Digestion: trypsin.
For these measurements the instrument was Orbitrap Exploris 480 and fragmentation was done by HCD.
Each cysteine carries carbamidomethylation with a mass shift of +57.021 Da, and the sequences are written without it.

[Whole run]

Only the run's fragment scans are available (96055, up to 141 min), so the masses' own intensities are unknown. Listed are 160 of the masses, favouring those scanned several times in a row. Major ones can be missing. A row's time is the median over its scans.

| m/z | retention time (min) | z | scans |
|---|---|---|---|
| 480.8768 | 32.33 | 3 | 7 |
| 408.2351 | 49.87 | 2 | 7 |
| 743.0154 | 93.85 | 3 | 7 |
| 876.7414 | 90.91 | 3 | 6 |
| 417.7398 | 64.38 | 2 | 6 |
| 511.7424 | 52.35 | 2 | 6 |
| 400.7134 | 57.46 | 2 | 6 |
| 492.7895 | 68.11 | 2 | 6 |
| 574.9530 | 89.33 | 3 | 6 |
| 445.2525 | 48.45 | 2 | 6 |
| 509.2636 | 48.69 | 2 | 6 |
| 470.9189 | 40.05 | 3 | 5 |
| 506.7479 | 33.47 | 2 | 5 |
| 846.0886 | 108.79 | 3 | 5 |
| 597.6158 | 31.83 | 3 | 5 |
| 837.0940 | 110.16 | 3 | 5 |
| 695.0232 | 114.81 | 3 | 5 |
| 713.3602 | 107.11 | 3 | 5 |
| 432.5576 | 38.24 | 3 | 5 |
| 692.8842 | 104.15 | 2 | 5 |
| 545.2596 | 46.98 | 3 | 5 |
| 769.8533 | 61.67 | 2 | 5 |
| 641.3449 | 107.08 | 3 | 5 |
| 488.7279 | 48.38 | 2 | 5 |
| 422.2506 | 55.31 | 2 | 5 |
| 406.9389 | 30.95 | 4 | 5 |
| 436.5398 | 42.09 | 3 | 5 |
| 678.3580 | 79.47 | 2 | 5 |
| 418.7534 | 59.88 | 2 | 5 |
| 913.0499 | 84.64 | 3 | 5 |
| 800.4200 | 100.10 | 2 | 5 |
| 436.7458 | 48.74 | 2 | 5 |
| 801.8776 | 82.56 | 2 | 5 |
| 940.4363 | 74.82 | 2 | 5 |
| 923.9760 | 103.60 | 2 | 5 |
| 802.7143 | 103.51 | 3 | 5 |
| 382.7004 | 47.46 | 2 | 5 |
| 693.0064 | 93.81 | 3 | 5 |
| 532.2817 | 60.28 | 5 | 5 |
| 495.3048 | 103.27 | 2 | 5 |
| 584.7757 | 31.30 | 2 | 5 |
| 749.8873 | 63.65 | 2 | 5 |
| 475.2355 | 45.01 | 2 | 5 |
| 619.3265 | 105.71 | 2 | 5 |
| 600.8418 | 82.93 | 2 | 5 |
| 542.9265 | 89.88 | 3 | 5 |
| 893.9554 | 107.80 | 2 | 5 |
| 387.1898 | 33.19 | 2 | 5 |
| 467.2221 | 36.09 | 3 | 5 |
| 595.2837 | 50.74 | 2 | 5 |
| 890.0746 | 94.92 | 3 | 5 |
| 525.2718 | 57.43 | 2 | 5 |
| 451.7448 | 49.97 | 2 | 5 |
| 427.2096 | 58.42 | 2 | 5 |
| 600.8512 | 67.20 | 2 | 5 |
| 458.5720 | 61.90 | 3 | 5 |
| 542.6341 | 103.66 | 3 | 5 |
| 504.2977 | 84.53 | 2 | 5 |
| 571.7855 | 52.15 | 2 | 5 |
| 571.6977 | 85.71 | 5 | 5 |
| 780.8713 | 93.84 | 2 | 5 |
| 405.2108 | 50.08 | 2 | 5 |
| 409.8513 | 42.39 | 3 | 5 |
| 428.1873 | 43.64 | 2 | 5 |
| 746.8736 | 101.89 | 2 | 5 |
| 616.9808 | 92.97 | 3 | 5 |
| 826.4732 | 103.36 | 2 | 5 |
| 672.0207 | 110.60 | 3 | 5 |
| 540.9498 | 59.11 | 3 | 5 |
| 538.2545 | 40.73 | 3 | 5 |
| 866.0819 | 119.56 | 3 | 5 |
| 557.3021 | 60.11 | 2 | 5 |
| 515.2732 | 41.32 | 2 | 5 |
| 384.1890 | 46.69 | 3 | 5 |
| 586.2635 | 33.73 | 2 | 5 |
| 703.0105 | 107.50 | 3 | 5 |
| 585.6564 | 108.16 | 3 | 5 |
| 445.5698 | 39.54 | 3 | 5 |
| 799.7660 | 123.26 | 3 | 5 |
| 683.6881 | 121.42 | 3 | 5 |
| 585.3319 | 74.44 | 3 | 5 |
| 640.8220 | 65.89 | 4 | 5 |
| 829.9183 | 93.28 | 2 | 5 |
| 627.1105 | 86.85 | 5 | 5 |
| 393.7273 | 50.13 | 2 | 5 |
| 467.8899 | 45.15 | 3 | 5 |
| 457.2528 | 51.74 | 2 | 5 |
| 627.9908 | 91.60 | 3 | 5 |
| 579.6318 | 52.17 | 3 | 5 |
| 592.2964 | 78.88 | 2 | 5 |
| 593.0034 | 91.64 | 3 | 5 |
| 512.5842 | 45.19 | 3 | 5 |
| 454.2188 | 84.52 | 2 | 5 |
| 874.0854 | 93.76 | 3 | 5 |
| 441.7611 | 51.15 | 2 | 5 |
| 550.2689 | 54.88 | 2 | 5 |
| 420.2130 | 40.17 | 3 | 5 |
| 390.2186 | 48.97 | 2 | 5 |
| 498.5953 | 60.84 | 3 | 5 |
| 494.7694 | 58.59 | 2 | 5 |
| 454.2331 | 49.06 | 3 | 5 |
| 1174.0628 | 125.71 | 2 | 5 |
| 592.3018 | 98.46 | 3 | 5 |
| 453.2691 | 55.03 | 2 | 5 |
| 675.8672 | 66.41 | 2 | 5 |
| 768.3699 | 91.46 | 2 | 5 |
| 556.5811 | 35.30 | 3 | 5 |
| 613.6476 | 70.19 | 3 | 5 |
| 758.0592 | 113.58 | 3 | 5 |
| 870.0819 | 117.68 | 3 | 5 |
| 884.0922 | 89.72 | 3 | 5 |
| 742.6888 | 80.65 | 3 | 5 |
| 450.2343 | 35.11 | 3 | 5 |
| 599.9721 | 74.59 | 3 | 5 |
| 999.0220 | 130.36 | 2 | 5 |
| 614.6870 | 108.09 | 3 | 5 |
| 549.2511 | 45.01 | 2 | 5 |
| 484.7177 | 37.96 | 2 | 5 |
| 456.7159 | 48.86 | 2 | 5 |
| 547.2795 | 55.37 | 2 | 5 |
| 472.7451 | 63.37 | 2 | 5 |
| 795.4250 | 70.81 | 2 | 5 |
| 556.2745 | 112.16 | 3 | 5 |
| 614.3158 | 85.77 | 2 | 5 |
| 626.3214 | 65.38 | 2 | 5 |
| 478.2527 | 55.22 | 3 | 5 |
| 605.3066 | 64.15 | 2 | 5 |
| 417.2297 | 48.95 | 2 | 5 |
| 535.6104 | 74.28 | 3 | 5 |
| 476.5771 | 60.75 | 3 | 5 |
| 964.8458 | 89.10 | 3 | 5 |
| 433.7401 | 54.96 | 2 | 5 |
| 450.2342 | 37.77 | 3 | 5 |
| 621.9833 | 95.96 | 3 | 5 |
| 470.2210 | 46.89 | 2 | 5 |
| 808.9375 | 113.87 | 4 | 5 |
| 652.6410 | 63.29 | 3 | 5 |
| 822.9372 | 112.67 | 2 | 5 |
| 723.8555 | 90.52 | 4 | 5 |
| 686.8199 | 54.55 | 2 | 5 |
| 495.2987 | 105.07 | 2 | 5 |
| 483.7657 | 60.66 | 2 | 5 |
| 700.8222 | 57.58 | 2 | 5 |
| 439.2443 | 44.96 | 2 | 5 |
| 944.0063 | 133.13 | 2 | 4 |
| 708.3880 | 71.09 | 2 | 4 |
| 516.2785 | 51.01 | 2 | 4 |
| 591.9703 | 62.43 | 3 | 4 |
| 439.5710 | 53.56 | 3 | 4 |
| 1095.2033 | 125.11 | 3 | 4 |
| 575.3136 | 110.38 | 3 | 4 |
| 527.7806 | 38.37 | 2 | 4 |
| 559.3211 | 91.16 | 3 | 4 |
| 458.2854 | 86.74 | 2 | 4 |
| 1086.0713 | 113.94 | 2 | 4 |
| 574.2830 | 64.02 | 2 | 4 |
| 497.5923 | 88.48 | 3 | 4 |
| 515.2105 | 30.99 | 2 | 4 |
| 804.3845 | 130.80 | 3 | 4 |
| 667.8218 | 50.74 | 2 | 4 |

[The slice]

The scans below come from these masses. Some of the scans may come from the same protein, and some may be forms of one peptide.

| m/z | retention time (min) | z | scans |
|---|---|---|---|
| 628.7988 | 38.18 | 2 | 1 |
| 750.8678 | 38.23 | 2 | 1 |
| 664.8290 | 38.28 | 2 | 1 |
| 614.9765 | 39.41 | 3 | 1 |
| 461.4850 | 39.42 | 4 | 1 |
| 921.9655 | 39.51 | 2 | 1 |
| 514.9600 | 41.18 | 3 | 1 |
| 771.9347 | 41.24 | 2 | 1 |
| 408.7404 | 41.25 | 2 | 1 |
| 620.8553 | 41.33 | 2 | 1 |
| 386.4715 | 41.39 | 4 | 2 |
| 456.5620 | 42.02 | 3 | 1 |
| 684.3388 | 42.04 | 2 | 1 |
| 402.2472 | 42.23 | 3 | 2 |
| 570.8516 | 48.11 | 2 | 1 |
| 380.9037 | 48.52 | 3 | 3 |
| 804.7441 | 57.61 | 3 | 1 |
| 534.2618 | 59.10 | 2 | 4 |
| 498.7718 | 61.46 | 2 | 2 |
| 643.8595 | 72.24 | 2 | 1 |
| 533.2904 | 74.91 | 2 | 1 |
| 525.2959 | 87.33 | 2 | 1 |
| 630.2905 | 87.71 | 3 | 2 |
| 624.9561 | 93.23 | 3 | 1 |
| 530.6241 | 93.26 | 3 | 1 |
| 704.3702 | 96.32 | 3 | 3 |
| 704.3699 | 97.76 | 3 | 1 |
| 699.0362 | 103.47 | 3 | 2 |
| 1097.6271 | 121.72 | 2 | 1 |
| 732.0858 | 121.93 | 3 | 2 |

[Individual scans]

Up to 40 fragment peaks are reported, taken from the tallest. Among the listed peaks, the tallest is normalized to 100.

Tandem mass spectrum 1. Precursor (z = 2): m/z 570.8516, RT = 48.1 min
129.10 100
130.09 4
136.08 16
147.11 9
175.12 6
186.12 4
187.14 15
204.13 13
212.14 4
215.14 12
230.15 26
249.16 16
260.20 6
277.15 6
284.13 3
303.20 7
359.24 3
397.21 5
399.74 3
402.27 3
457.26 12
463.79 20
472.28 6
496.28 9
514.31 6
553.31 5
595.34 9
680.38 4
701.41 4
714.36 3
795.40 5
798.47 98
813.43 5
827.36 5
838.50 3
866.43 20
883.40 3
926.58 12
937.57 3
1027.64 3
Annotated peaks:
129.10 y(1)-H2O+
798.47 y(8)+
230.15 internal-TK
463.79 y(9)++
249.16 b(5)++
187.14 a(2)+
204.13 y(2)+
215.14 b(2)+
147.11 y(1)+
496.28 internal-PGEIV
595.34 internal-PGEIVV
303.20 y(3)+
514.31 y(10)++
397.21 internal-PGEI
212.14 internal-TK-H2O
701.41 y(7)+
130.09 y(1)-NH3+
186.12 y(2)-H2O+
937.57 b(9)+
402.27 y(4)+
399.74 y(8)++
838.50 b(8)+
284.13 internal-PGE
Interpretation: ITKPGEIVVGK [low, 50%]; else LTKPGEIVVGK [low, 50%]
From: Dihydrolipoyl dehydrogenase (RL2246, Q1MH29, Rhizobium johnstonii)

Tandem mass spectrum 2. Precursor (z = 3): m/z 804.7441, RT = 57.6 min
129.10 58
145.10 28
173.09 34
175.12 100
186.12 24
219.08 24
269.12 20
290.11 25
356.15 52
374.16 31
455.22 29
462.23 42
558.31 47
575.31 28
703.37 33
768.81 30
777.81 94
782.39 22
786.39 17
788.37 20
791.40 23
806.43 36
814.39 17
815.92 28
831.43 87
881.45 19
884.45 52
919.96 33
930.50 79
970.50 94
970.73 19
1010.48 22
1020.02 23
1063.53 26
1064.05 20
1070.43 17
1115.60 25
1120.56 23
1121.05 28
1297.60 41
Annotated peaks:
175.12 y(1)+
970.50 y(18)++
831.43 y(7)+
930.50 y(8)+
884.45 y(16)++
356.15 b(4)-H2O+
558.31 y(10)++
462.23 y(4)+
1297.60 b(13)+
173.09 b(2)+
703.37 y(6)+
919.96 y(17)++
374.16 b(4)+
455.22 b(5)-H2O+
575.31 y(5)+
815.92 y(15)++
145.10 a(2)+
1063.53 y(20)++
1115.60 y(10)+
186.12 internal-GK
1020.02 y(19)++
1120.56 y(21)++
791.40 b(16)++
1010.48 b(10)+
782.39 b(8)+
269.12 b(3)-H2O+
881.45 b(9)+
814.39 y(7)-NH3+
Interpretation: ATNSVTAHVETADGKVQQITADR [high, 99%]
From: Dihydrolipoyl dehydrogenase (RL2246, Q1MH29, Rhizobium johnstonii)

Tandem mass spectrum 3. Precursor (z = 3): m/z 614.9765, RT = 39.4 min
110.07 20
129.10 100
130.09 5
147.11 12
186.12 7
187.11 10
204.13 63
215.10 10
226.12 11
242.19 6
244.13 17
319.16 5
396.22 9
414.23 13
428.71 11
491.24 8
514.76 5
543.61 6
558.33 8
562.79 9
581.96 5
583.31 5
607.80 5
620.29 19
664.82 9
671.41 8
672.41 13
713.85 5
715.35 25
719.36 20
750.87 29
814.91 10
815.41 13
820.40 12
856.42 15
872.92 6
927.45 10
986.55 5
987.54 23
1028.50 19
Annotated peaks:
129.10 y(1)-H2O+
204.13 y(2)+
750.87 y(15)++
715.35 y(14)++
719.36 y(7)+
110.07 imm(H)
1028.50 y(10)+
620.29 y(6)+
244.13 internal-DK
856.42 y(8)+
815.41 y(16)++ 13C
414.23 b(4)+
147.11 y(1)+
820.40 b(16)++
428.71 y(8)++
927.45 y(9)+
215.10 b(2)+
187.11 a(2)+
814.91 y(16)++
396.22 b(4)-H2O+
664.82 y(13)++
562.79 b(11)++
491.24 y(5)+
186.12 y(2)-H2O+
543.61 y(16)+++
581.96 y(17)+++
319.16 y(3)+
607.80 y(12)++
130.09 y(1)-NH3+
Interpretation: VDKATNSVTAHVETADGK [high, 99%]
From: Dihydrolipoyl dehydrogenase (RL2246, Q1MH29, Rhizobium johnstonii)

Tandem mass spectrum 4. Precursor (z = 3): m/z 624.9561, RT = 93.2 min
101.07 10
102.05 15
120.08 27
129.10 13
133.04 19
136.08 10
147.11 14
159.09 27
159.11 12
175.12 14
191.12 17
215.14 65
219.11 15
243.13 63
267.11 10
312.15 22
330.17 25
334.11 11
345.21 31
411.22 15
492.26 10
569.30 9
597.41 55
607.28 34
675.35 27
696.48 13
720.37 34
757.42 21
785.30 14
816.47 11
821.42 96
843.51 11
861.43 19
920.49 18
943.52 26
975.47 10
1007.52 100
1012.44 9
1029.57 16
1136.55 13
Annotated peaks:
345.21 y(3)+
159.09 imm(W)
675.35 y(6)+
861.43 y(7)+
133.04 imm(C(cam))
102.05 a(1)+
785.30 b(7)+
147.11 y(1)+
129.10 y(1)-H2O+
975.47 y(8)+
267.11 b(2)+
1012.44 b(9)+
Interpretation: EHMGGICLNWGCIPTK [fairly high, 90%]
From: Dihydrolipoyl dehydrogenase (RL2246, Q1MH29, Rhizobium johnstonii)
Looks chimeric with: LESVTLDM[+15.9949]LGR [z=2] - y(1)+ 175.12, b(2)+ 243.13, b(3)+ 330.17, y(4)+ 492.26, y(5)+ 607.28, y(6)+ 720.37, y(7)+ 821.42, y(8)+ 920.49, y(9)+ 1007.52, y(10)+ 1136.55

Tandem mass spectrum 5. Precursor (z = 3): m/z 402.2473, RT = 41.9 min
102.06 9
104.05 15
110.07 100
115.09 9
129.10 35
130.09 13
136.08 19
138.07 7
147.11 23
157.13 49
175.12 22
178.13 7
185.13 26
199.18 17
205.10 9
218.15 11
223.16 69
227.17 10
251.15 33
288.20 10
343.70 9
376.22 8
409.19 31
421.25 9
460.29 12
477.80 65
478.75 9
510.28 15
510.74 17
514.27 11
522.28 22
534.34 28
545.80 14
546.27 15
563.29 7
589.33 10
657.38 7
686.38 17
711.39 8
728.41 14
Annotated peaks:
110.07 imm(H)
223.16 a(2)+
477.80 y(9)++
157.13 internal-IA-CO
251.15 b(2)+
534.34 y(10)++
185.13 internal-IA
175.12 y(1)+
199.18 internal-II-CO
728.41 y(7)+
227.17 internal-II
421.25 y(8)++
711.39 y(7)-NH3+
657.38 y(6)+
Interpretation: HIIIATGARPR [high, 99%]
From: Dihydrolipoyl dehydrogenase (RL2246, Q1MH29, Rhizobium johnstonii)
Looks chimeric with: RHDIPETLAR [z=3] - b(3)+ 409.19, y(4)+ 460.29, b(4)+ 522.28, y(5)+ 589.33, y(6)+ 686.38

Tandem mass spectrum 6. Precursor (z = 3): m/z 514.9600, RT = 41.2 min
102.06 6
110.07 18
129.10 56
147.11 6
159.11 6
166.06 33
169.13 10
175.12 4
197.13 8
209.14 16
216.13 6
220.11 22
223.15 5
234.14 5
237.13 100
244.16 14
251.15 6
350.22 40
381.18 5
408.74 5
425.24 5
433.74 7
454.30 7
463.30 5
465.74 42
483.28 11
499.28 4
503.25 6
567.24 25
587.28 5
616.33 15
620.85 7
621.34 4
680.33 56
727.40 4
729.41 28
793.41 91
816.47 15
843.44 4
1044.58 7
Annotated peaks:
129.10 y(1)-H2O+
110.07 imm(H)
816.47 y(7)+
244.16 y(2)+
454.30 y(4)+
1044.58 y(9)+
620.85 y(11)++
102.06 imm(E)
147.11 y(1)+
408.74 y(7)++
499.28 b(5)+
727.40 b(7)+
Interpretation: SSKPVVEPQHPLPK [fairly high, 90%]
From: Dihydrolipoyl dehydrogenase (RL2246, Q1MH29, Rhizobium johnstonii)

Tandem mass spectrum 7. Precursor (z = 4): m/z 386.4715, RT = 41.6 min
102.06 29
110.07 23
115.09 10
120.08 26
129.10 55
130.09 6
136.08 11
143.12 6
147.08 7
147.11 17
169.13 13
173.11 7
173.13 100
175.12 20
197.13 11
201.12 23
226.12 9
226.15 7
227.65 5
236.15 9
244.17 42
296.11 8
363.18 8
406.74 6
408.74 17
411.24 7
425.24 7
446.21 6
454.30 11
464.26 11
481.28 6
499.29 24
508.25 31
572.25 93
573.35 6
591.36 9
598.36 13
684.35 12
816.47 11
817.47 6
The same neutral mass as scan 6, at another charge and at about the same time. Recurring here: scan 6's b(5)+, y(1)+, y(2)+, y(4)+, y(7)+ and y(7)++.
Annotated peaks:
129.10 y(1)-H2O+
244.17 y(2)+
102.06 imm(E)
499.29 b(5)+
110.07 imm(H)
408.74 y(7)++
147.11 y(1)+
598.36 b(6)+
816.47 y(7)+
454.30 y(4)+
464.26 y(8)-H2O++
591.36 y(5)+
363.18 internal-PQH
425.24 internal-PVVE
147.08 a(2)+
226.15 y(2)-H2O+
481.28 b(5)-H2O+
130.09 y(1)-NH3+
227.65 y(4)++
Interpretation: SSKPVVEPQHPLPK [high, 99%]
From: Dihydrolipoyl dehydrogenase (RL2246, Q1MH29, Rhizobium johnstonii)

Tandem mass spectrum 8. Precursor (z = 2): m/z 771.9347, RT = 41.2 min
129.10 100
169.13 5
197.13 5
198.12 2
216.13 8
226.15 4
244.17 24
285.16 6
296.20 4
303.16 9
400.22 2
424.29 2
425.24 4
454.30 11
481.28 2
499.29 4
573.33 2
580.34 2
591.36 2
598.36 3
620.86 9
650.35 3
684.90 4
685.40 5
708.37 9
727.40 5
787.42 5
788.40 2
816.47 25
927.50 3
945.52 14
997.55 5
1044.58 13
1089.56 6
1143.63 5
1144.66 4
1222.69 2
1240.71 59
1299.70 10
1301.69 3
The same neutral mass as scan 7, at another charge and at about the same time. Recurring here: scan 7's b(5)+, b(6)+, y(2)+, y(4)+, y(5)+ and y(7)+.
Annotated peaks:
129.10 y(1)-H2O+
1240.71 y(11)+
816.47 y(7)+
244.17 y(2)+
945.52 y(8)+
1044.58 y(9)+
454.30 y(4)+
1299.70 b(12)+
303.16 b(3)+
620.86 y(11)++
216.13 internal-SK
285.16 b(3)-H2O+
1089.56 b(10)+
197.13 internal-PV
685.40 y(12)++ 13C
727.40 b(7)+
169.13 internal-PV-CO
226.15 y(2)-H2O+
425.24 internal-PVVE
684.90 y(12)++
296.20 internal-PVV
499.29 b(5)+
598.36 b(6)+
650.35 b(12)++
927.50 y(8)-H2O+
591.36 y(5)+
1222.69 y(11)-H2O+
198.12 internal-SK-H2O
481.28 b(5)-H2O+
580.34 b(6)-H2O+
424.29 internal-KPVV
400.22 b(4)+
Interpretation: SSKPVVEPQHPLPK [high, 99%]
From: Dihydrolipoyl dehydrogenase (RL2246, Q1MH29, Rhizobium johnstonii)

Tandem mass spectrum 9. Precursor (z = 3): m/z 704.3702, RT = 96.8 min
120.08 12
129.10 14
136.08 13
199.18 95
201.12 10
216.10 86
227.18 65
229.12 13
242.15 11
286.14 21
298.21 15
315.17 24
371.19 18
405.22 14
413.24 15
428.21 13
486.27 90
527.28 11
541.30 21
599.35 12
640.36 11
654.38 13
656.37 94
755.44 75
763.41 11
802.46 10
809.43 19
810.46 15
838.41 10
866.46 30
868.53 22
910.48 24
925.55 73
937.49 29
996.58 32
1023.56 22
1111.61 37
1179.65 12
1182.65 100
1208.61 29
Annotated peaks:
216.10 b(2)+
866.46 y(8)+
937.49 y(9)+
1208.61 y(12)+
315.17 b(3)+
809.43 y(7)+
129.10 y(1)-H2O+
136.08 imm(Y)
802.46 y(8)-CH4SO+
Interpretation: TNVAGIYAIGDVAGPPM[+15.9949]LAHK [fairly high, 90%]
From: Dihydrolipoyl dehydrogenase (RL2246, Q1MH29, Rhizobium johnstonii)
Looks chimeric with: LIADAGLVGLPNAGK [z=2] - b(2)+ 227.18, b(3)+ 298.21, b(4)+ 413.24, y(5)+ 486.27, b(6)+ 541.30, y(6)+ 599.35, b(7)+ 654.38, y(7)+ 656.37, y(8)+ 755.44, y(9)+ 868.53, y(10)+ 925.55, y(11)+ 996.58, y(12)+ 1111.61, y(13)+ 1182.65

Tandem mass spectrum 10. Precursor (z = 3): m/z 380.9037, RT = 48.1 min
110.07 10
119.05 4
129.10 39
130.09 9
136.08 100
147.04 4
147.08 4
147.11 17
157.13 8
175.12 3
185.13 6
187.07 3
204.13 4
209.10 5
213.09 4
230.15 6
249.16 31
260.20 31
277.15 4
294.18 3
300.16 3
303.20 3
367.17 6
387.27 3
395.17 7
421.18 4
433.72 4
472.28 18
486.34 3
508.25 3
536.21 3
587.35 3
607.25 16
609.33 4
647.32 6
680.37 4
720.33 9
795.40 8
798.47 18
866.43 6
Annotated peaks:
129.10 y(1)-H2O+
249.16 b(5)++
798.47 y(8)+
147.11 y(1)+
130.09 y(1)-NH3+
204.13 y(2)+
303.20 y(3)+
300.16 internal-GEI
Interpretation: ITKPGEIVVGK [low, 50%]; else LTKPGEIVVGK [low, 50%]
From: Dihydrolipoyl dehydrogenase (RL2246, Q1MH29, Rhizobium johnstonii)
Looks chimeric with: YLADAHPDIK [z=3] - y(2)+ 260.20, b(2)+ 277.15, y(4)+ 472.28, y(5)+ 609.33, y(6)+ 680.37, y(7)+ 795.40, y(8)+ 866.43

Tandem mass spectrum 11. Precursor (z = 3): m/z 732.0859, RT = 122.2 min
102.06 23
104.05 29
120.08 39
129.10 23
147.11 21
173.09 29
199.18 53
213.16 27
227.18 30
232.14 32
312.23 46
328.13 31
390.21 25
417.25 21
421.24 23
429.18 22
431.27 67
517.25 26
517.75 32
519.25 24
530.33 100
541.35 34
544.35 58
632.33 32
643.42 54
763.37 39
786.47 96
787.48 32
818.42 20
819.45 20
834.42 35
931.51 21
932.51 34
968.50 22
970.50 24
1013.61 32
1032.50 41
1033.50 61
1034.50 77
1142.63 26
Annotated peaks:
786.47 y(8)+
199.18 a(2)+
932.51 y(19)-NH3++
1013.61 y(10)+
227.18 b(2)+
1142.63 y(11)+
129.10 y(1)-H2O+
102.06 imm(E)
147.11 y(1)+
Interpretation: LISAVGVQGNIENLGLEALGVK [low, 60%]
From: Dihydrolipoyl dehydrogenase (RL2246, Q1MH29, Rhizobium johnstonii), if the peptide is right

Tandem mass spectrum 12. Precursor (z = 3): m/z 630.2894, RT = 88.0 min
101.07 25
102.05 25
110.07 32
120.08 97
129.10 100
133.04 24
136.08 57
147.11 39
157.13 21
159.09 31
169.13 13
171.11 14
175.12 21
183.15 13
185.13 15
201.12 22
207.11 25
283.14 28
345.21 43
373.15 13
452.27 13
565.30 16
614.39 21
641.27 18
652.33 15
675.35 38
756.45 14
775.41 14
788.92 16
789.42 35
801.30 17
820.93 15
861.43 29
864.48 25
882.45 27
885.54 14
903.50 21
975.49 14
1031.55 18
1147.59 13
Relative to scan 4, this peptide measures about 16.00 Da heavier. Shared peaks include that scan's y(1)+, y(3)+, y(6)+ and y(7)+. Moved by the same mass: that scan's b(7)+ to 801.30.
Annotated peaks:
129.10 y(1)-H2O+
345.21 y(3)+
147.11 y(1)+
675.35 y(6)+
110.07 imm(H)
159.09 imm(W)
861.43 y(7)+
102.05 a(1)+
133.04 imm(C(cam))
641.27 b(6)+
801.30 b(7)+
Interpretation: EHM[+15.9949]GGICLNWGCIPTK [fairly high, 90%]
From: Dihydrolipoyl dehydrogenase (RL2246, Q1MH29, Rhizobium johnstonii)

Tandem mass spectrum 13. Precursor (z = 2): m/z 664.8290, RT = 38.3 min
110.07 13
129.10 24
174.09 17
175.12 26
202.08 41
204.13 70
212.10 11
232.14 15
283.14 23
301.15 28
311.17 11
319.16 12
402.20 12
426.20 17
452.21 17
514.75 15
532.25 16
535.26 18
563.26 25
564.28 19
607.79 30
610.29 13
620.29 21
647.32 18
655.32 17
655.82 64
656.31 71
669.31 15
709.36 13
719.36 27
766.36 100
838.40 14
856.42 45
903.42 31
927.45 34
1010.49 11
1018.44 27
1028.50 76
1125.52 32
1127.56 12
Against scan 3, this peptide measures about 514.26 Da lighter. The peaks in common include scan 3's y(2)+, y(3)+, y(6)+, y(7)+, y(8)+, y(9)+ and y(10)+. Shifted by that mass, divided by the ion's charge: scan 3's b(16)++ to 563.26 (b(11)++ here).
Annotated peaks:
1028.50 y(10)+
656.31 precursor-NH3++
204.13 y(2)+
655.82 precursor-H2O++
856.42 y(8)+
202.08 b(2)+
927.45 y(9)+
1125.52 b(11)+
301.15 b(3)+
719.36 y(7)+
563.26 b(11)++
129.10 y(1)-H2O+
283.14 b(3)-H2O+
620.29 y(6)+
564.28 y(11)++
174.09 a(2)+
514.75 y(10)++
838.40 b(8)+
110.07 imm(H)
709.36 b(7)+
610.29 b(6)+
1127.56 y(11)+
402.20 b(4)+
319.16 y(3)+
1010.49 b(10)+
Interpretation: NSVTAHVETADGK [high, 99%]
From: Dihydrolipoyl dehydrogenase (RL2246, Q1MH29, Rhizobium johnstonii)

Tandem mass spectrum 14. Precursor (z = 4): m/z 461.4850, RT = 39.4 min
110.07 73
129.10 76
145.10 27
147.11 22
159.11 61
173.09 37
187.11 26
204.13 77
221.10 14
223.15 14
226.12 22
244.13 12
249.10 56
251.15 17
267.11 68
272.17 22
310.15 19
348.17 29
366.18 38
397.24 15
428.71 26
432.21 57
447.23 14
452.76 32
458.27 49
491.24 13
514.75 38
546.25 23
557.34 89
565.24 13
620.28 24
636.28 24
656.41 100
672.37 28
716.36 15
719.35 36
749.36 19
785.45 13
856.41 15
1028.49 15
The same neutral mass as scan 3, in a different charge state and at about the same time. Shared peaks include scan 3's y(1)+, y(2)+, y(5)+, y(6)+, y(7)+, y(8)+, y(8)++ and y(10)+.
Annotated peaks:
204.13 y(2)+
129.10 y(1)-H2O+
110.07 imm(H)
514.75 y(10)++
366.18 internal-HVE
719.35 y(7)+
348.17 internal-HVE-H2O
428.71 y(8)++
187.11 a(2)+
620.28 y(6)+
147.11 y(1)+
310.15 internal-TAH
716.36 b(7)+
856.41 y(8)+
1028.49 y(10)+
491.24 y(5)+
Interpretation: VDKATNSVTAHVETADGK [fairly high, 90%]
From: Dihydrolipoyl dehydrogenase (RL2246, Q1MH29, Rhizobium johnstonii)

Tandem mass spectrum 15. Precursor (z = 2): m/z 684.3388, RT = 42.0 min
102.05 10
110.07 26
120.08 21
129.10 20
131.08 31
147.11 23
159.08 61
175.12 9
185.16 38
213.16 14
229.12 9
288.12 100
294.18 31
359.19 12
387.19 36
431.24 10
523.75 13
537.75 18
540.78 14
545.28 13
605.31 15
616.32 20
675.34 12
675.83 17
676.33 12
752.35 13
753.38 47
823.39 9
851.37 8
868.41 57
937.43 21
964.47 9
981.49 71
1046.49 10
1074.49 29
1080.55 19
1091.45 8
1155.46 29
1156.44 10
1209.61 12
Annotated peaks:
288.12 b(3)+
981.49 y(8)+
159.08 b(2)+
868.41 y(7)+
753.38 y(6)+
185.16 internal-VL-CO
387.19 b(4)+
131.08 a(2)+
294.18 y(2)+
1074.49 b(10)+
110.07 imm(H)
147.11 y(1)+
120.08 imm(F)
937.43 b(9)+
129.10 y(1)-H2O+
616.32 y(5)+
1080.55 y(9)+
537.75 b(10)++
675.83 precursor-H2O++ 13C
605.31 y(10)++
540.78 y(9)++
213.16 internal-VL
545.28 y(4)+
752.35 b(7)+
675.34 precursor-H2O++
359.19 a(4)+
1209.61 y(10)+
102.05 imm(E)
431.24 y(3)+
229.12 internal-EV
964.47 y(8)-NH3+
823.39 b(8)+
851.37 y(7)-NH3+
Interpretation: SAEVLDHANHFK [high, 99%]
From: Dihydrolipoyl dehydrogenase (RL2246, Q1MH29, Rhizobium johnstonii)

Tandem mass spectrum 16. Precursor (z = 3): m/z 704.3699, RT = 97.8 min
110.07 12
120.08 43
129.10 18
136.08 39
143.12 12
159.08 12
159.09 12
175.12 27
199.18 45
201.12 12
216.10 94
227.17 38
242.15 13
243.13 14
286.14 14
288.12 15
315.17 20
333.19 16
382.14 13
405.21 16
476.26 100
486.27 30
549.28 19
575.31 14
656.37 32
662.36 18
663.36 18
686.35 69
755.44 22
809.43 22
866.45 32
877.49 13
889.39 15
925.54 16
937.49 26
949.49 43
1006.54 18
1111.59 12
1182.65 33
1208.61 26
The same precursor as scan 9. Recurring here: that scan's b(2)+, b(3)+, y(7)+, y(8)+, y(9)+ and y(12)+.
Annotated peaks:
216.10 b(2)+
136.08 imm(Y)
866.45 y(8)+
937.49 y(9)+
1208.61 y(12)+
809.43 y(7)+
315.17 b(3)+
129.10 y(1)-H2O+
405.21 y(7)++
286.14 internal-IGD
242.15 internal-AGI
110.07 imm(H)
Interpretation: TNVAGIYAIGDVAGPPM[+15.9949]LAHK [fairly high, 90%]
From: Dihydrolipoyl dehydrogenase (RL2246, Q1MH29, Rhizobium johnstonii)
Looks chimeric with: LIADAGLVGLPNAGK [z=2] - b(2)+ 227.17, y(5)+ 486.27, y(7)+ 656.37, y(8)+ 755.44, y(10)+ 925.54, y(13)+ 1182.65

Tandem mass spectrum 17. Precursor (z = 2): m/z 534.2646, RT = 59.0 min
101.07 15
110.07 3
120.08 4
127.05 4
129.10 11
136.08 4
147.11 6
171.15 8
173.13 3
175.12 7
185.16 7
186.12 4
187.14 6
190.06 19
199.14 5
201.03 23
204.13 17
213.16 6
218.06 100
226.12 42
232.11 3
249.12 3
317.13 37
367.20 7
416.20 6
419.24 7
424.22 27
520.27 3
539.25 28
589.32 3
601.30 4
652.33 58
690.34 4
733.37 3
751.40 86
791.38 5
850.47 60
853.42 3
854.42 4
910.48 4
Annotated peaks:
218.06 b(2)+
751.40 y(7)+
850.47 y(8)+
652.33 y(6)+
317.13 b(3)+
539.25 y(5)+
424.22 y(4)+
190.06 a(2)+
204.13 y(2)+
129.10 y(1)-H2O+
171.15 internal-VV-CO
367.20 y(3)+
185.16 internal-VI-CO
416.20 b(4)+
147.11 y(1)+
213.16 internal-VI
199.14 internal-VV
136.08 imm(Y)
186.12 y(2)-H2O+
Interpretation: GCVVIDGYGK [high, 99%]
From: Dihydrolipoyl dehydrogenase (RL2246, Q1MH29, Rhizobium johnstonii)

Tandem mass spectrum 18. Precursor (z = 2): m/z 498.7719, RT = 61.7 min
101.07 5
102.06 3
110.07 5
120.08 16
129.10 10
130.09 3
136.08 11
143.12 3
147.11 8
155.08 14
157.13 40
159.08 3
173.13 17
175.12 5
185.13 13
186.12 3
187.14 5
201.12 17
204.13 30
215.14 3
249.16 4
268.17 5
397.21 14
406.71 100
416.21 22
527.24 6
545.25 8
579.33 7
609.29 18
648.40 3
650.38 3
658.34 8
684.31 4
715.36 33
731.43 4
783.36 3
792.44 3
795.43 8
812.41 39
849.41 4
Annotated peaks:
406.71 y(8)++
157.13 a(2)+
812.41 y(8)+
715.36 y(7)+
204.13 y(2)+
416.21 y(4)+
609.29 internal-PGIEPD
155.08 internal-PG
397.21 internal-PGIE
185.13 b(2)+
129.10 y(1)-H2O+
545.25 y(5)+
658.34 y(6)+
147.11 y(1)+
527.24 y(5)-H2O+
268.17 internal-LPG
102.06 imm(E)
130.09 y(1)-NH3+
186.12 y(2)-H2O+
Interpretation: ALPGIEPDGK [high, 99%]
From: Dihydrolipoyl dehydrogenase (RL2246, Q1MH29, Rhizobium johnstonii)

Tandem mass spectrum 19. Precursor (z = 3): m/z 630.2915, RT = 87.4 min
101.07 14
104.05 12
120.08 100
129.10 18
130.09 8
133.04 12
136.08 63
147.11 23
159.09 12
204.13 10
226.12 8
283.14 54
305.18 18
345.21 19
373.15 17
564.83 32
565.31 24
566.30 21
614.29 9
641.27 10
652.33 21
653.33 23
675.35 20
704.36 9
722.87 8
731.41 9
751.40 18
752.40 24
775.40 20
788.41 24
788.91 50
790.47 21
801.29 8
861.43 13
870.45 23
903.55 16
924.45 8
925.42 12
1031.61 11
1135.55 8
Same precursor as scan 12. The peaks in common include that scan's b(6)+, b(7)+, y(1)+, y(3)+, y(6)+ and y(7)+.
Annotated peaks:
147.11 y(1)+
675.35 y(6)+
345.21 y(3)+
129.10 y(1)-H2O+
861.43 y(7)+
133.04 imm(C(cam))
104.05 imm(M)
159.09 imm(W)
641.27 b(6)+
801.29 b(7)+
130.09 y(1)-NH3+
Interpretation: EHM[+15.9949]GGICLNWGCIPTK [fairly high, 90%]
From: Dihydrolipoyl dehydrogenase (RL2246, Q1MH29, Rhizobium johnstonii)

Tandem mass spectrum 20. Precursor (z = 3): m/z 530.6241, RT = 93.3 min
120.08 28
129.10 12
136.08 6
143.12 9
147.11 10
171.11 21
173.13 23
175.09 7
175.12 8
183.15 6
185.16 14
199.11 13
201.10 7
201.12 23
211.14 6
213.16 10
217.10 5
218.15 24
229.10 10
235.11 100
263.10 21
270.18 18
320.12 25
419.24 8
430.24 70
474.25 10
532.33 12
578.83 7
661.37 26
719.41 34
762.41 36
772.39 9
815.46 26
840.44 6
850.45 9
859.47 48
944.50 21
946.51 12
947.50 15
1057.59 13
Annotated peaks:
235.11 a(2)+
120.08 imm(F)
815.46 y(8)+
320.12 b(3)+
218.15 y(2)+
201.12 y(2)-NH3+
944.50 y(9)+
171.11 internal-GL
263.10 b(2)+
270.18 internal-GLV
185.16 internal-LV-CO
1057.59 y(10)+
129.10 y(1)-H2O+
213.16 internal-LV
147.11 y(1)+
143.12 internal-GL-CO
578.83 y(11)++
Interpretation: DFGLVLEGTVKPDAK with an M+1 precursor [high, 99%]
From: Dihydrolipoyl dehydrogenase (RL2246, Q1MH29, Rhizobium johnstonii)

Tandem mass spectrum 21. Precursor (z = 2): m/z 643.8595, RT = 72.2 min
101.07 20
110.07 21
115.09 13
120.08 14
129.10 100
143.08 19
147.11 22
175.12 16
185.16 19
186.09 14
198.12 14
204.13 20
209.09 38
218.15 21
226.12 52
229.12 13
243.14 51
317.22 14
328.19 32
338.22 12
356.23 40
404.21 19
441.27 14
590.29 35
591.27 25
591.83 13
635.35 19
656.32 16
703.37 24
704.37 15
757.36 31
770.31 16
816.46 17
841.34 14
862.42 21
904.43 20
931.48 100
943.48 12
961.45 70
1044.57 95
Annotated peaks:
129.10 y(1)-H2O+
931.48 y(8)+
1044.57 y(9)+
226.12 b(2)-NH3+
243.14 b(2)+
356.23 b(3)+
590.29 y(5)+
703.37 y(6)+
147.11 y(1)+
218.15 y(2)+
404.21 y(4)+
635.35 precursor-NH3++
816.46 y(7)+
229.12 internal-ID
338.22 b(3)-H2O+
Interpretation: NKIDIIWGEAK [high, 99%]
From: Dihydrolipoyl dehydrogenase (RL2246, Q1MH29, Rhizobium johnstonii)
Looks chimeric with: AAGQGFTYNFGR [z=2] - b(2)+ 143.08, y(1)+ 175.12, y(5)+ 656.32, y(6)+ 757.36, y(7)+ 904.43, y(8)+ 961.45

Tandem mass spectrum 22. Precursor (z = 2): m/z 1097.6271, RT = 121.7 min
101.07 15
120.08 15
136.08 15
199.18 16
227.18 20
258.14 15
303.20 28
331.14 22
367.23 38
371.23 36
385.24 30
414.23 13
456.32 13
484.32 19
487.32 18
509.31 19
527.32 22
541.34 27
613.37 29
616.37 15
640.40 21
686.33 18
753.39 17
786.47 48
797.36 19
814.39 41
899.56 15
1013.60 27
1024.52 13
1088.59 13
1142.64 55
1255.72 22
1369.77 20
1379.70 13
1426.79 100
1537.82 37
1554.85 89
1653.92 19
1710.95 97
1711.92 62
Annotated peaks:
1426.79 y(14)+
1710.95 y(17)+
1554.85 y(15)+
1142.64 y(11)+
786.47 y(8)+
367.23 b(4)-H2O+
1537.82 y(15)-NH3+
371.23 internal-ISAV
385.24 b(4)+
303.20 y(3)+
1013.60 y(10)+
541.34 b(6)+
1255.72 y(12)+
640.40 b(7)+
227.18 b(2)+
1369.77 y(13)+
1653.92 y(16)+
487.32 y(5)+
199.18 a(2)+
899.56 y(9)+
616.37 y(6)+
101.07 imm(Q)
258.14 internal-SAV
Interpretation: LISAVGVQGNIENLGLEALGVK [high, 99%]
From: Dihydrolipoyl dehydrogenase (RL2246, Q1MH29, Rhizobium johnstonii)

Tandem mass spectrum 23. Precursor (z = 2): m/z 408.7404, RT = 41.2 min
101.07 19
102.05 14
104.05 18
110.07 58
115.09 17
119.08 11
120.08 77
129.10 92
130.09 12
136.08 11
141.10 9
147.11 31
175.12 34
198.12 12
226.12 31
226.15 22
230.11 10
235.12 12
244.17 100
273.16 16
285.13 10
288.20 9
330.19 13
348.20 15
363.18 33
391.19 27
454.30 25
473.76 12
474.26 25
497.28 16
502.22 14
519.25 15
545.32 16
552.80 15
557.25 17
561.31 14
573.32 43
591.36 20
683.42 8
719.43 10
Relative to scan 8, the neutral mass is about 726.39 Da lighter. Recurring here: scan 8's y(2)+, y(4)+ and y(5)+. Shifted by that mass: that scan's b(10)+ to 363.18 (b(3)+ here), b(12)+ to 573.32 (b(5)+ here).
Annotated peaks:
244.17 y(2)+
129.10 y(1)-H2O+
110.07 imm(H)
573.32 b(5)+
363.18 b(3)+
226.12 b(2)+
147.11 y(1)+
454.30 y(4)+
226.15 y(2)-H2O+
591.36 y(5)+
101.07 imm(Q)
545.32 a(5)+
348.20 internal-HPL
198.12 a(2)+
130.09 y(1)-NH3+
719.43 y(6)+
Interpretation: PQHPLPK [high, 98%]
From: Dihydrolipoyl dehydrogenase (RL2246, Q1MH29, Rhizobium johnstonii)

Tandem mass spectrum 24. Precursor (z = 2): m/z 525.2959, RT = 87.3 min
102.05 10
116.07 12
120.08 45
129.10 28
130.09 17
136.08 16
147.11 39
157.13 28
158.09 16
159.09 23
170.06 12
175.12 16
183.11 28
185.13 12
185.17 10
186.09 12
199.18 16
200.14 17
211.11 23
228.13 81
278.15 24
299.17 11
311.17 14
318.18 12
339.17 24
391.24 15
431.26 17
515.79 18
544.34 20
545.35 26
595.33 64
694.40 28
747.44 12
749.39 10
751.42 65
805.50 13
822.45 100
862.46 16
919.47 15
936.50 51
Annotated peaks:
822.45 y(8)+
228.13 b(2)+
751.42 y(7)+
595.33 y(5)+
936.50 y(9)+
120.08 imm(F)
147.11 y(1)+
129.10 y(1)-H2O+
694.40 y(6)+
339.17 b(4)-NH3+
278.15 y(2)+
211.11 b(2)-NH3+
200.14 a(2)+
130.09 y(1)-NH3+
158.09 internal-NA-CO
919.47 y(9)-NH3+
391.24 y(3)+
186.09 internal-NA
318.18 internal-GFL
299.17 b(3)+
Interpretation: LNAGVGFLMK [high, 99%]
From: Dihydrolipoyl dehydrogenase (RL2246, Q1MH29, Rhizobium johnstonii)

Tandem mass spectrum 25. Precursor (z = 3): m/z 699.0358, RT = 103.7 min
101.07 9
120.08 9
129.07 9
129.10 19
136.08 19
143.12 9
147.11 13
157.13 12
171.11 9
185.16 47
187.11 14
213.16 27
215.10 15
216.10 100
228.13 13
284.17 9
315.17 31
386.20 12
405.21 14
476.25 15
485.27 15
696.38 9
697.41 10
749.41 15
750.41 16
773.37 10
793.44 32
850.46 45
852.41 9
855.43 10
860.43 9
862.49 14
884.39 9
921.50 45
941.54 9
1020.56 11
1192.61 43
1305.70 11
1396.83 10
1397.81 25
Against scan 16, the neutral mass is about 16.00 Da lighter. Recurring here: that scan's b(2)+ and b(3)+. Shifted by that mass: scan 16's y(7)+ to 793.44, y(8)+ to 850.46, y(9)+ to 921.50, y(12)+ to 1192.61.
Annotated peaks:
216.10 b(2)+
850.46 y(8)+
921.50 y(9)+
1192.61 y(12)+
793.44 y(7)+
315.17 b(3)+
136.08 imm(Y)
129.10 y(1)-H2O+
215.10 internal-DV
187.11 internal-DV-CO
405.21 internal-AGIY
228.13 internal-VAG
147.11 y(1)+
386.20 b(4)+
1020.56 y(10)+
1305.70 y(13)+
773.37 b(8)-NH3+
101.07 internal-AG-CO
696.38 y(6)+
284.17 y(2)+
129.07 internal-AG
171.11 internal-VA
143.12 internal-VA-CO
Interpretation: TNVAGIYAIGDVAGPPMLAHK [high, 99%]
From: Dihydrolipoyl dehydrogenase (RL2246, Q1MH29, Rhizobium johnstonii)

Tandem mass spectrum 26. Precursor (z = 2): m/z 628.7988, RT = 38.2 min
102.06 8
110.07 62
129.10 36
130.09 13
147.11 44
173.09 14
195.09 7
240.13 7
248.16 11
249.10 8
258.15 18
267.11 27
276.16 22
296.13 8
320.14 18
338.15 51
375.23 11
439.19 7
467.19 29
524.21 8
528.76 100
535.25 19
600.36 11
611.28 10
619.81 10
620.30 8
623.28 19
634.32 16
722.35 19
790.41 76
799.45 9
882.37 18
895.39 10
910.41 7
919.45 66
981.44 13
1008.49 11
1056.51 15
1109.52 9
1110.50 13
Annotated peaks:
528.76 y(9)++
790.41 y(7)+
919.45 y(8)+
110.07 imm(H)
338.15 b(3)+
147.11 y(1)+
129.10 y(1)-H2O+
467.19 b(4)+
267.11 internal-EH
276.16 y(2)+
535.25 y(4)+
722.35 b(7)+
623.28 b(6)+
320.14 b(3)-H2O+
882.37 b(8)+
258.15 y(2)-H2O+
634.32 y(5)+
1056.51 y(9)+
173.09 a(2)+
981.44 b(9)+
130.09 y(1)-NH3+
375.23 y(3)+
249.10 internal-EH-H2O
524.21 b(5)+
102.06 imm(E)
439.19 a(4)+
Interpretation: AEHEGVVCVEK [high, 99%]
From: Dihydrolipoyl dehydrogenase (RL2246, Q1MH29, Rhizobium johnstonii)

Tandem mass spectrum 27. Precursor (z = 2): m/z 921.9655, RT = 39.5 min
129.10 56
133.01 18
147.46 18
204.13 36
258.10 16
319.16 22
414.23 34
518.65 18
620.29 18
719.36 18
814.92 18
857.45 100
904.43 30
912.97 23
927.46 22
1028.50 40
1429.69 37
The same neutral mass as scan 14, in a different charge state and at about the same time. The peaks in common include scan 14's y(2)+, y(6)+, y(7)+ and y(10)+.
Annotated peaks:
129.10 y(1)-H2O+
1028.50 y(10)+
1429.69 y(14)+
204.13 y(2)+
414.23 b(4)+
912.97 precursor-H2O++
319.16 y(3)+
927.46 y(9)+
620.29 y(6)+
814.92 y(16)++
719.36 y(7)+
Interpretation: VDKATNSVTAHVETADGK [fairly high, 90%]
From: Dihydrolipoyl dehydrogenase (RL2246, Q1MH29, Rhizobium johnstonii)

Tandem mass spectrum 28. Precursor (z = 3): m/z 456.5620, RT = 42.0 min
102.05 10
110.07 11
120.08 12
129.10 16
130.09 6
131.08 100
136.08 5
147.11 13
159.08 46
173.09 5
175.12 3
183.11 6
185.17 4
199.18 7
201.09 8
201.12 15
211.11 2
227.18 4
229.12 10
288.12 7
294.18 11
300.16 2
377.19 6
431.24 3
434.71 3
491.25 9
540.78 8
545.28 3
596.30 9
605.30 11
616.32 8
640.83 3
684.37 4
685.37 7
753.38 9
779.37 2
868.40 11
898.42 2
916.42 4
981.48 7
The same neutral mass as scan 15, in a different charge state and at about the same time. The peaks in common include scan 15's y(3)+, y(4)+, y(5)+, y(6)+, y(7)+, y(8)+, y(9)++ and y(10)++.
Annotated peaks:
131.08 a(2)+
159.08 b(2)+
129.10 y(1)-H2O+
201.12 internal-EV-CO
147.11 y(1)+
120.08 imm(F)
294.18 y(2)+
110.07 imm(H)
605.30 y(10)++
868.40 y(7)+
102.05 imm(E)
229.12 internal-EV
596.30 y(10)-H2O++
491.25 y(8)++
753.38 y(6)+
540.78 y(9)++
201.09 internal-AE
616.32 y(5)+
981.48 y(8)+
288.12 b(3)+
130.09 y(1)-NH3+
377.19 y(6)++
173.09 internal-AE-CO
545.28 y(4)+
434.71 y(7)++
431.24 y(3)+
640.83 y(11)++
300.16 internal-AEV
211.11 internal-EV-H2O
Interpretation: SAEVLDHANHFK [high, 99%]
From: Dihydrolipoyl dehydrogenase (RL2246, Q1MH29, Rhizobium johnstonii)

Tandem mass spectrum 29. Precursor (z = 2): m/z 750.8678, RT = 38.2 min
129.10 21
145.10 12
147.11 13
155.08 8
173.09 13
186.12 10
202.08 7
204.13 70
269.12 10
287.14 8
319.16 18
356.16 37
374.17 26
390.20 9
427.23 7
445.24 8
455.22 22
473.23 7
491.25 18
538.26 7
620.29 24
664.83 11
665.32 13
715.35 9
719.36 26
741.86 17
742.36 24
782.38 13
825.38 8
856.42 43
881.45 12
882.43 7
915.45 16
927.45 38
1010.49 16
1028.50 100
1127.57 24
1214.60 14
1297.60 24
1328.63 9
Relative to scan 13, this peptide measures about 172.08 Da heavier. The peaks in common include that scan's y(2)+, y(3)+, y(6)+, y(7)+, y(8)+, y(9)+, y(10)+ and y(11)+. Shifted by that mass: that scan's b(2)+ to 374.17 (b(4)+ here), b(3)+ to 473.23 (b(5)+ here), b(6)+ to 782.38 (b(8)+ here), b(7)+ to 881.45 (b(9)+ here), b(8)+ to 1010.49 (b(10)+ here).
Annotated peaks:
1028.50 y(10)+
204.13 y(2)+
856.42 y(8)+
927.45 y(9)+
356.16 b(4)-H2O+
374.17 b(4)+
719.36 y(7)+
742.36 precursor-NH3++
620.29 y(6)+
1127.57 y(11)+
1297.60 b(13)+
455.22 b(5)-H2O+
129.10 y(1)-H2O+
319.16 y(3)+
491.25 y(5)+
741.86 precursor-H2O++
1010.49 b(10)+
1214.60 y(12)+
173.09 b(2)+
782.38 b(8)+
147.11 y(1)+
881.45 b(9)+
145.10 a(2)+
664.83 y(13)++
186.12 y(2)-H2O+
269.12 b(3)-H2O+
715.35 y(14)++
390.20 y(4)+
1328.63 y(13)+
155.08 b(2)-H2O+
445.24 a(5)+
287.14 b(3)+
202.08 internal-NS
473.23 b(5)+
Interpretation: ATNSVTAHVETADGK [high, 99%]
From: Dihydrolipoyl dehydrogenase (RL2246, Q1MH29, Rhizobium johnstonii)

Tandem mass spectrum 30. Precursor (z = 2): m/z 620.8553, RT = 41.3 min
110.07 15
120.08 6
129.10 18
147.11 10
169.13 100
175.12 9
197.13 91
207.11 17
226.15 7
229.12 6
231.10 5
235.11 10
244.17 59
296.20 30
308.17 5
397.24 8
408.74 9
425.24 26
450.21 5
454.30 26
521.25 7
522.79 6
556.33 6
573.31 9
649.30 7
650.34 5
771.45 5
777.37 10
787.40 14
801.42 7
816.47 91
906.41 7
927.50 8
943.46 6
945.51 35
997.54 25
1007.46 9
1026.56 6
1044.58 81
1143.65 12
Relative to scan 8, the neutral mass is about 302.16 Da lighter. Recurring here: scan 8's y(2)+, y(4)+, y(7)+, y(8)+ and y(9)+. Moved by the same mass: scan 8's b(5)+ to 197.13 (b(2)+ here), b(6)+ to 296.20 (b(3)+ here), b(7)+ to 425.24 (b(4)+ here), b(10)+ to 787.40 (b(7)+ here), b(12)+ to 997.54 (b(9)+ here).
Annotated peaks:
169.13 a(2)+
197.13 b(2)+
816.47 y(7)+
1044.58 y(9)+
244.17 y(2)+
945.51 y(8)+
296.20 b(3)+
454.30 y(4)+
425.24 b(4)+
997.54 b(9)+
129.10 y(1)-H2O+
110.07 imm(H)
787.40 b(7)+
1143.65 y(10)+
147.11 y(1)+
408.74 y(7)++
573.31 internal-PQHPL
397.24 a(4)+
927.50 y(8)-H2O+
226.15 y(2)-H2O+
229.12 internal-VE
522.79 y(9)++
1026.56 y(9)-H2O+
Interpretation: PVVEPQHPLPK [high, 99%]
From: Dihydrolipoyl dehydrogenase (RL2246, Q1MH29, Rhizobium johnstonii)

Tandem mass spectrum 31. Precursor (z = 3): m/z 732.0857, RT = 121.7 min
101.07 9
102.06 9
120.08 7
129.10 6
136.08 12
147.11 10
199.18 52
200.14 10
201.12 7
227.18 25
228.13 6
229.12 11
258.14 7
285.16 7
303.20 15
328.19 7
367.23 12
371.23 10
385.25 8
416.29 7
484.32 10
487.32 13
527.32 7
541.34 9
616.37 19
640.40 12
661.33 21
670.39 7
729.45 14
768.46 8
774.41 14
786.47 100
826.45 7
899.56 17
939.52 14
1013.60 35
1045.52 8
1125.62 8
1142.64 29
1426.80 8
Same neutral mass as scan 22, in a different charge state and at about the same time. The peaks in common include scan 22's y(3)+, y(5)+, y(6)+, y(8)+, y(9)+, y(10)+, y(11)+ and y(14)+.
Annotated peaks:
786.47 y(8)+
199.18 a(2)+
1013.60 y(10)+
1142.64 y(11)+
227.18 b(2)+
616.37 y(6)+
899.56 y(9)+
303.20 y(3)+
729.45 y(7)+
939.52 b(10)+
487.32 y(5)+
367.23 b(4)-H2O+
640.40 b(7)+
484.32 b(5)+
147.11 y(1)+
200.14 internal-VQ-CO
101.07 imm(Q)
102.06 imm(E)
541.34 b(6)+
1426.80 y(14)+
385.25 b(4)+
1125.62 y(11)-NH3+
768.46 b(8)+
416.29 y(4)+
201.12 internal-IS
285.16 internal-GVQ
258.14 internal-SAV
129.10 y(1)-H2O+
228.13 internal-VQ
Interpretation: LISAVGVQGNIENLGLEALGVK [high, 99%]
From: Dihydrolipoyl dehydrogenase (RL2246, Q1MH29, Rhizobium johnstonii)

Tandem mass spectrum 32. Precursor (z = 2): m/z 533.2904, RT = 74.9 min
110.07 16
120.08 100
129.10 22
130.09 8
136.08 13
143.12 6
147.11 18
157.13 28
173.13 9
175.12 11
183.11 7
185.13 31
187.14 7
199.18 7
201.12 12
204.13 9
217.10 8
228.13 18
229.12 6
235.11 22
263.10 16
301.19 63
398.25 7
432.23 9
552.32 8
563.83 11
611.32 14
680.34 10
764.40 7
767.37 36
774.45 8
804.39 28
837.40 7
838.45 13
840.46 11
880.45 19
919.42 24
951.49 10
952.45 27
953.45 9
Relative to scan 24, the neutral mass is about 15.99 Da heavier. The peaks in common include that scan's b(2)+ and y(1)+. Shifted by that mass: scan 24's y(5)+ to 611.32, y(8)+ to 838.45.
Annotated peaks:
120.08 imm(F)
129.10 y(1)-H2O+
228.13 b(2)+
147.11 y(1)+
611.32 y(5)+
838.45 y(8)+
774.45 y(8)-CH4SO+
130.09 y(1)-NH3+
Interpretation: LNAGVGFLM[+15.9949]K [fairly high, 90%]
From: Dihydrolipoyl dehydrogenase (RL2246, Q1MH29, Rhizobium johnstonii)
Looks chimeric with: FDGSDLMPGK [z=2] - y(2)+ 204.13, b(2)+ 263.10, y(3)+ 301.19, y(4)+ 432.23, y(8)+ 804.39, y(9)+ 919.42

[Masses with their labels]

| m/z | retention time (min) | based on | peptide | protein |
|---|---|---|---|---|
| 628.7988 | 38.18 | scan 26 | AEHEGVVCVEK | Dihydrolipoyl dehydrogenase (Q1MH29) |
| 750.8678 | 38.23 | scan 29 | ATNSVTAHVETADGK | Dihydrolipoyl dehydrogenase (Q1MH29) |
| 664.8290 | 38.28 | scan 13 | NSVTAHVETADGK | Dihydrolipoyl dehydrogenase (Q1MH29) |
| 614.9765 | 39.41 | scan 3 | VDKATNSVTAHVETADGK | Dihydrolipoyl dehydrogenase (Q1MH29) |
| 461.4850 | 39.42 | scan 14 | VDKATNSVTAHVETADGK | Dihydrolipoyl dehydrogenase (Q1MH29) |
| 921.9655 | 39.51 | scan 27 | VDKATNSVTAHVETADGK | Dihydrolipoyl dehydrogenase (Q1MH29) |
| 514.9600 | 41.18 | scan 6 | SSKPVVEPQHPLPK | Dihydrolipoyl dehydrogenase (Q1MH29) |
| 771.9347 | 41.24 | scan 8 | SSKPVVEPQHPLPK | Dihydrolipoyl dehydrogenase (Q1MH29) |
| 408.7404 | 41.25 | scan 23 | PQHPLPK | Dihydrolipoyl dehydrogenase (Q1MH29) |
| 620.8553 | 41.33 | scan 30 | PVVEPQHPLPK | Dihydrolipoyl dehydrogenase (Q1MH29) |
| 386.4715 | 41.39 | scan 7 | SSKPVVEPQHPLPK | Dihydrolipoyl dehydrogenase (Q1MH29) |
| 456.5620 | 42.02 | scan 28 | SAEVLDHANHFK | Dihydrolipoyl dehydrogenase (Q1MH29) |
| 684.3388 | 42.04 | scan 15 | SAEVLDHANHFK | Dihydrolipoyl dehydrogenase (Q1MH29) |
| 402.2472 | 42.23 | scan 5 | HIIIATGARPR | Dihydrolipoyl dehydrogenase (Q1MH29) |
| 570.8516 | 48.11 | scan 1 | ITKPGEIVVGK (I or L uncertain) | Dihydrolipoyl dehydrogenase (Q1MH29) |
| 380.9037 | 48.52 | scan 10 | ITKPGEIVVGK (I or L uncertain) | Dihydrolipoyl dehydrogenase (Q1MH29) |
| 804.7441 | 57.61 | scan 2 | ATNSVTAHVETADGKVQQITADR | Dihydrolipoyl dehydrogenase (Q1MH29) |
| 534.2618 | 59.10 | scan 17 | GCVVIDGYGK | Dihydrolipoyl dehydrogenase (Q1MH29) |
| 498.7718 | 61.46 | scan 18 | ALPGIEPDGK | Dihydrolipoyl dehydrogenase (Q1MH29) |
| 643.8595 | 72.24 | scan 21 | NKIDIIWGEAK | Dihydrolipoyl dehydrogenase (Q1MH29) |
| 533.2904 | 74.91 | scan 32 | LNAGVGFLM[+15.9949]K | Dihydrolipoyl dehydrogenase (Q1MH29) |
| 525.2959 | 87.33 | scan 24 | LNAGVGFLMK | Dihydrolipoyl dehydrogenase (Q1MH29) |
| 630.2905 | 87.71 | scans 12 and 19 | EHM[+15.9949]GGICLNWGCIPTK | Dihydrolipoyl dehydrogenase (Q1MH29) |
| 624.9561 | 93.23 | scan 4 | EHMGGICLNWGCIPTK | Dihydrolipoyl dehydrogenase (Q1MH29) |
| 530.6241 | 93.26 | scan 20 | DFGLVLEGTVKPDAK with an M+1 precursor | Dihydrolipoyl dehydrogenase (Q1MH29) |
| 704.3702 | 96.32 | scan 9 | TNVAGIYAIGDVAGPPM[+15.9949]LAHK | Dihydrolipoyl dehydrogenase (Q1MH29) |
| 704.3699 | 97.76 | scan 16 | TNVAGIYAIGDVAGPPM[+15.9949]LAHK | Dihydrolipoyl dehydrogenase (Q1MH29) |
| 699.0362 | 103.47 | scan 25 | TNVAGIYAIGDVAGPPMLAHK | Dihydrolipoyl dehydrogenase (Q1MH29) |
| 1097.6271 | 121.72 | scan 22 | LISAVGVQGNIENLGLEALGVK | Dihydrolipoyl dehydrogenase (Q1MH29) |
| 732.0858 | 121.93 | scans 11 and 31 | LISAVGVQGNIENLGLEALGVK | Dihydrolipoyl dehydrogenase (Q1MH29) |

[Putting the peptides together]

- Scans 1, 2, 3, 4, 5, 6, 7, 8, 9, 10, 12, 13, 14, 15, 16, 17, 18, 19, 20, 21, 22, 23, 24, 25, 26, 27, 28, 29, 30, 31 and 32: 19 peptides of Dihydrolipoyl dehydrogenase (RL2246, Q1MH29, Rhizobium johnstonii). These scans cover residues 36-51, 56-82, 95-104, 106-141, 154-174, 256-303 and 307-348 of its 482 residues. Scan 11 may belong here too.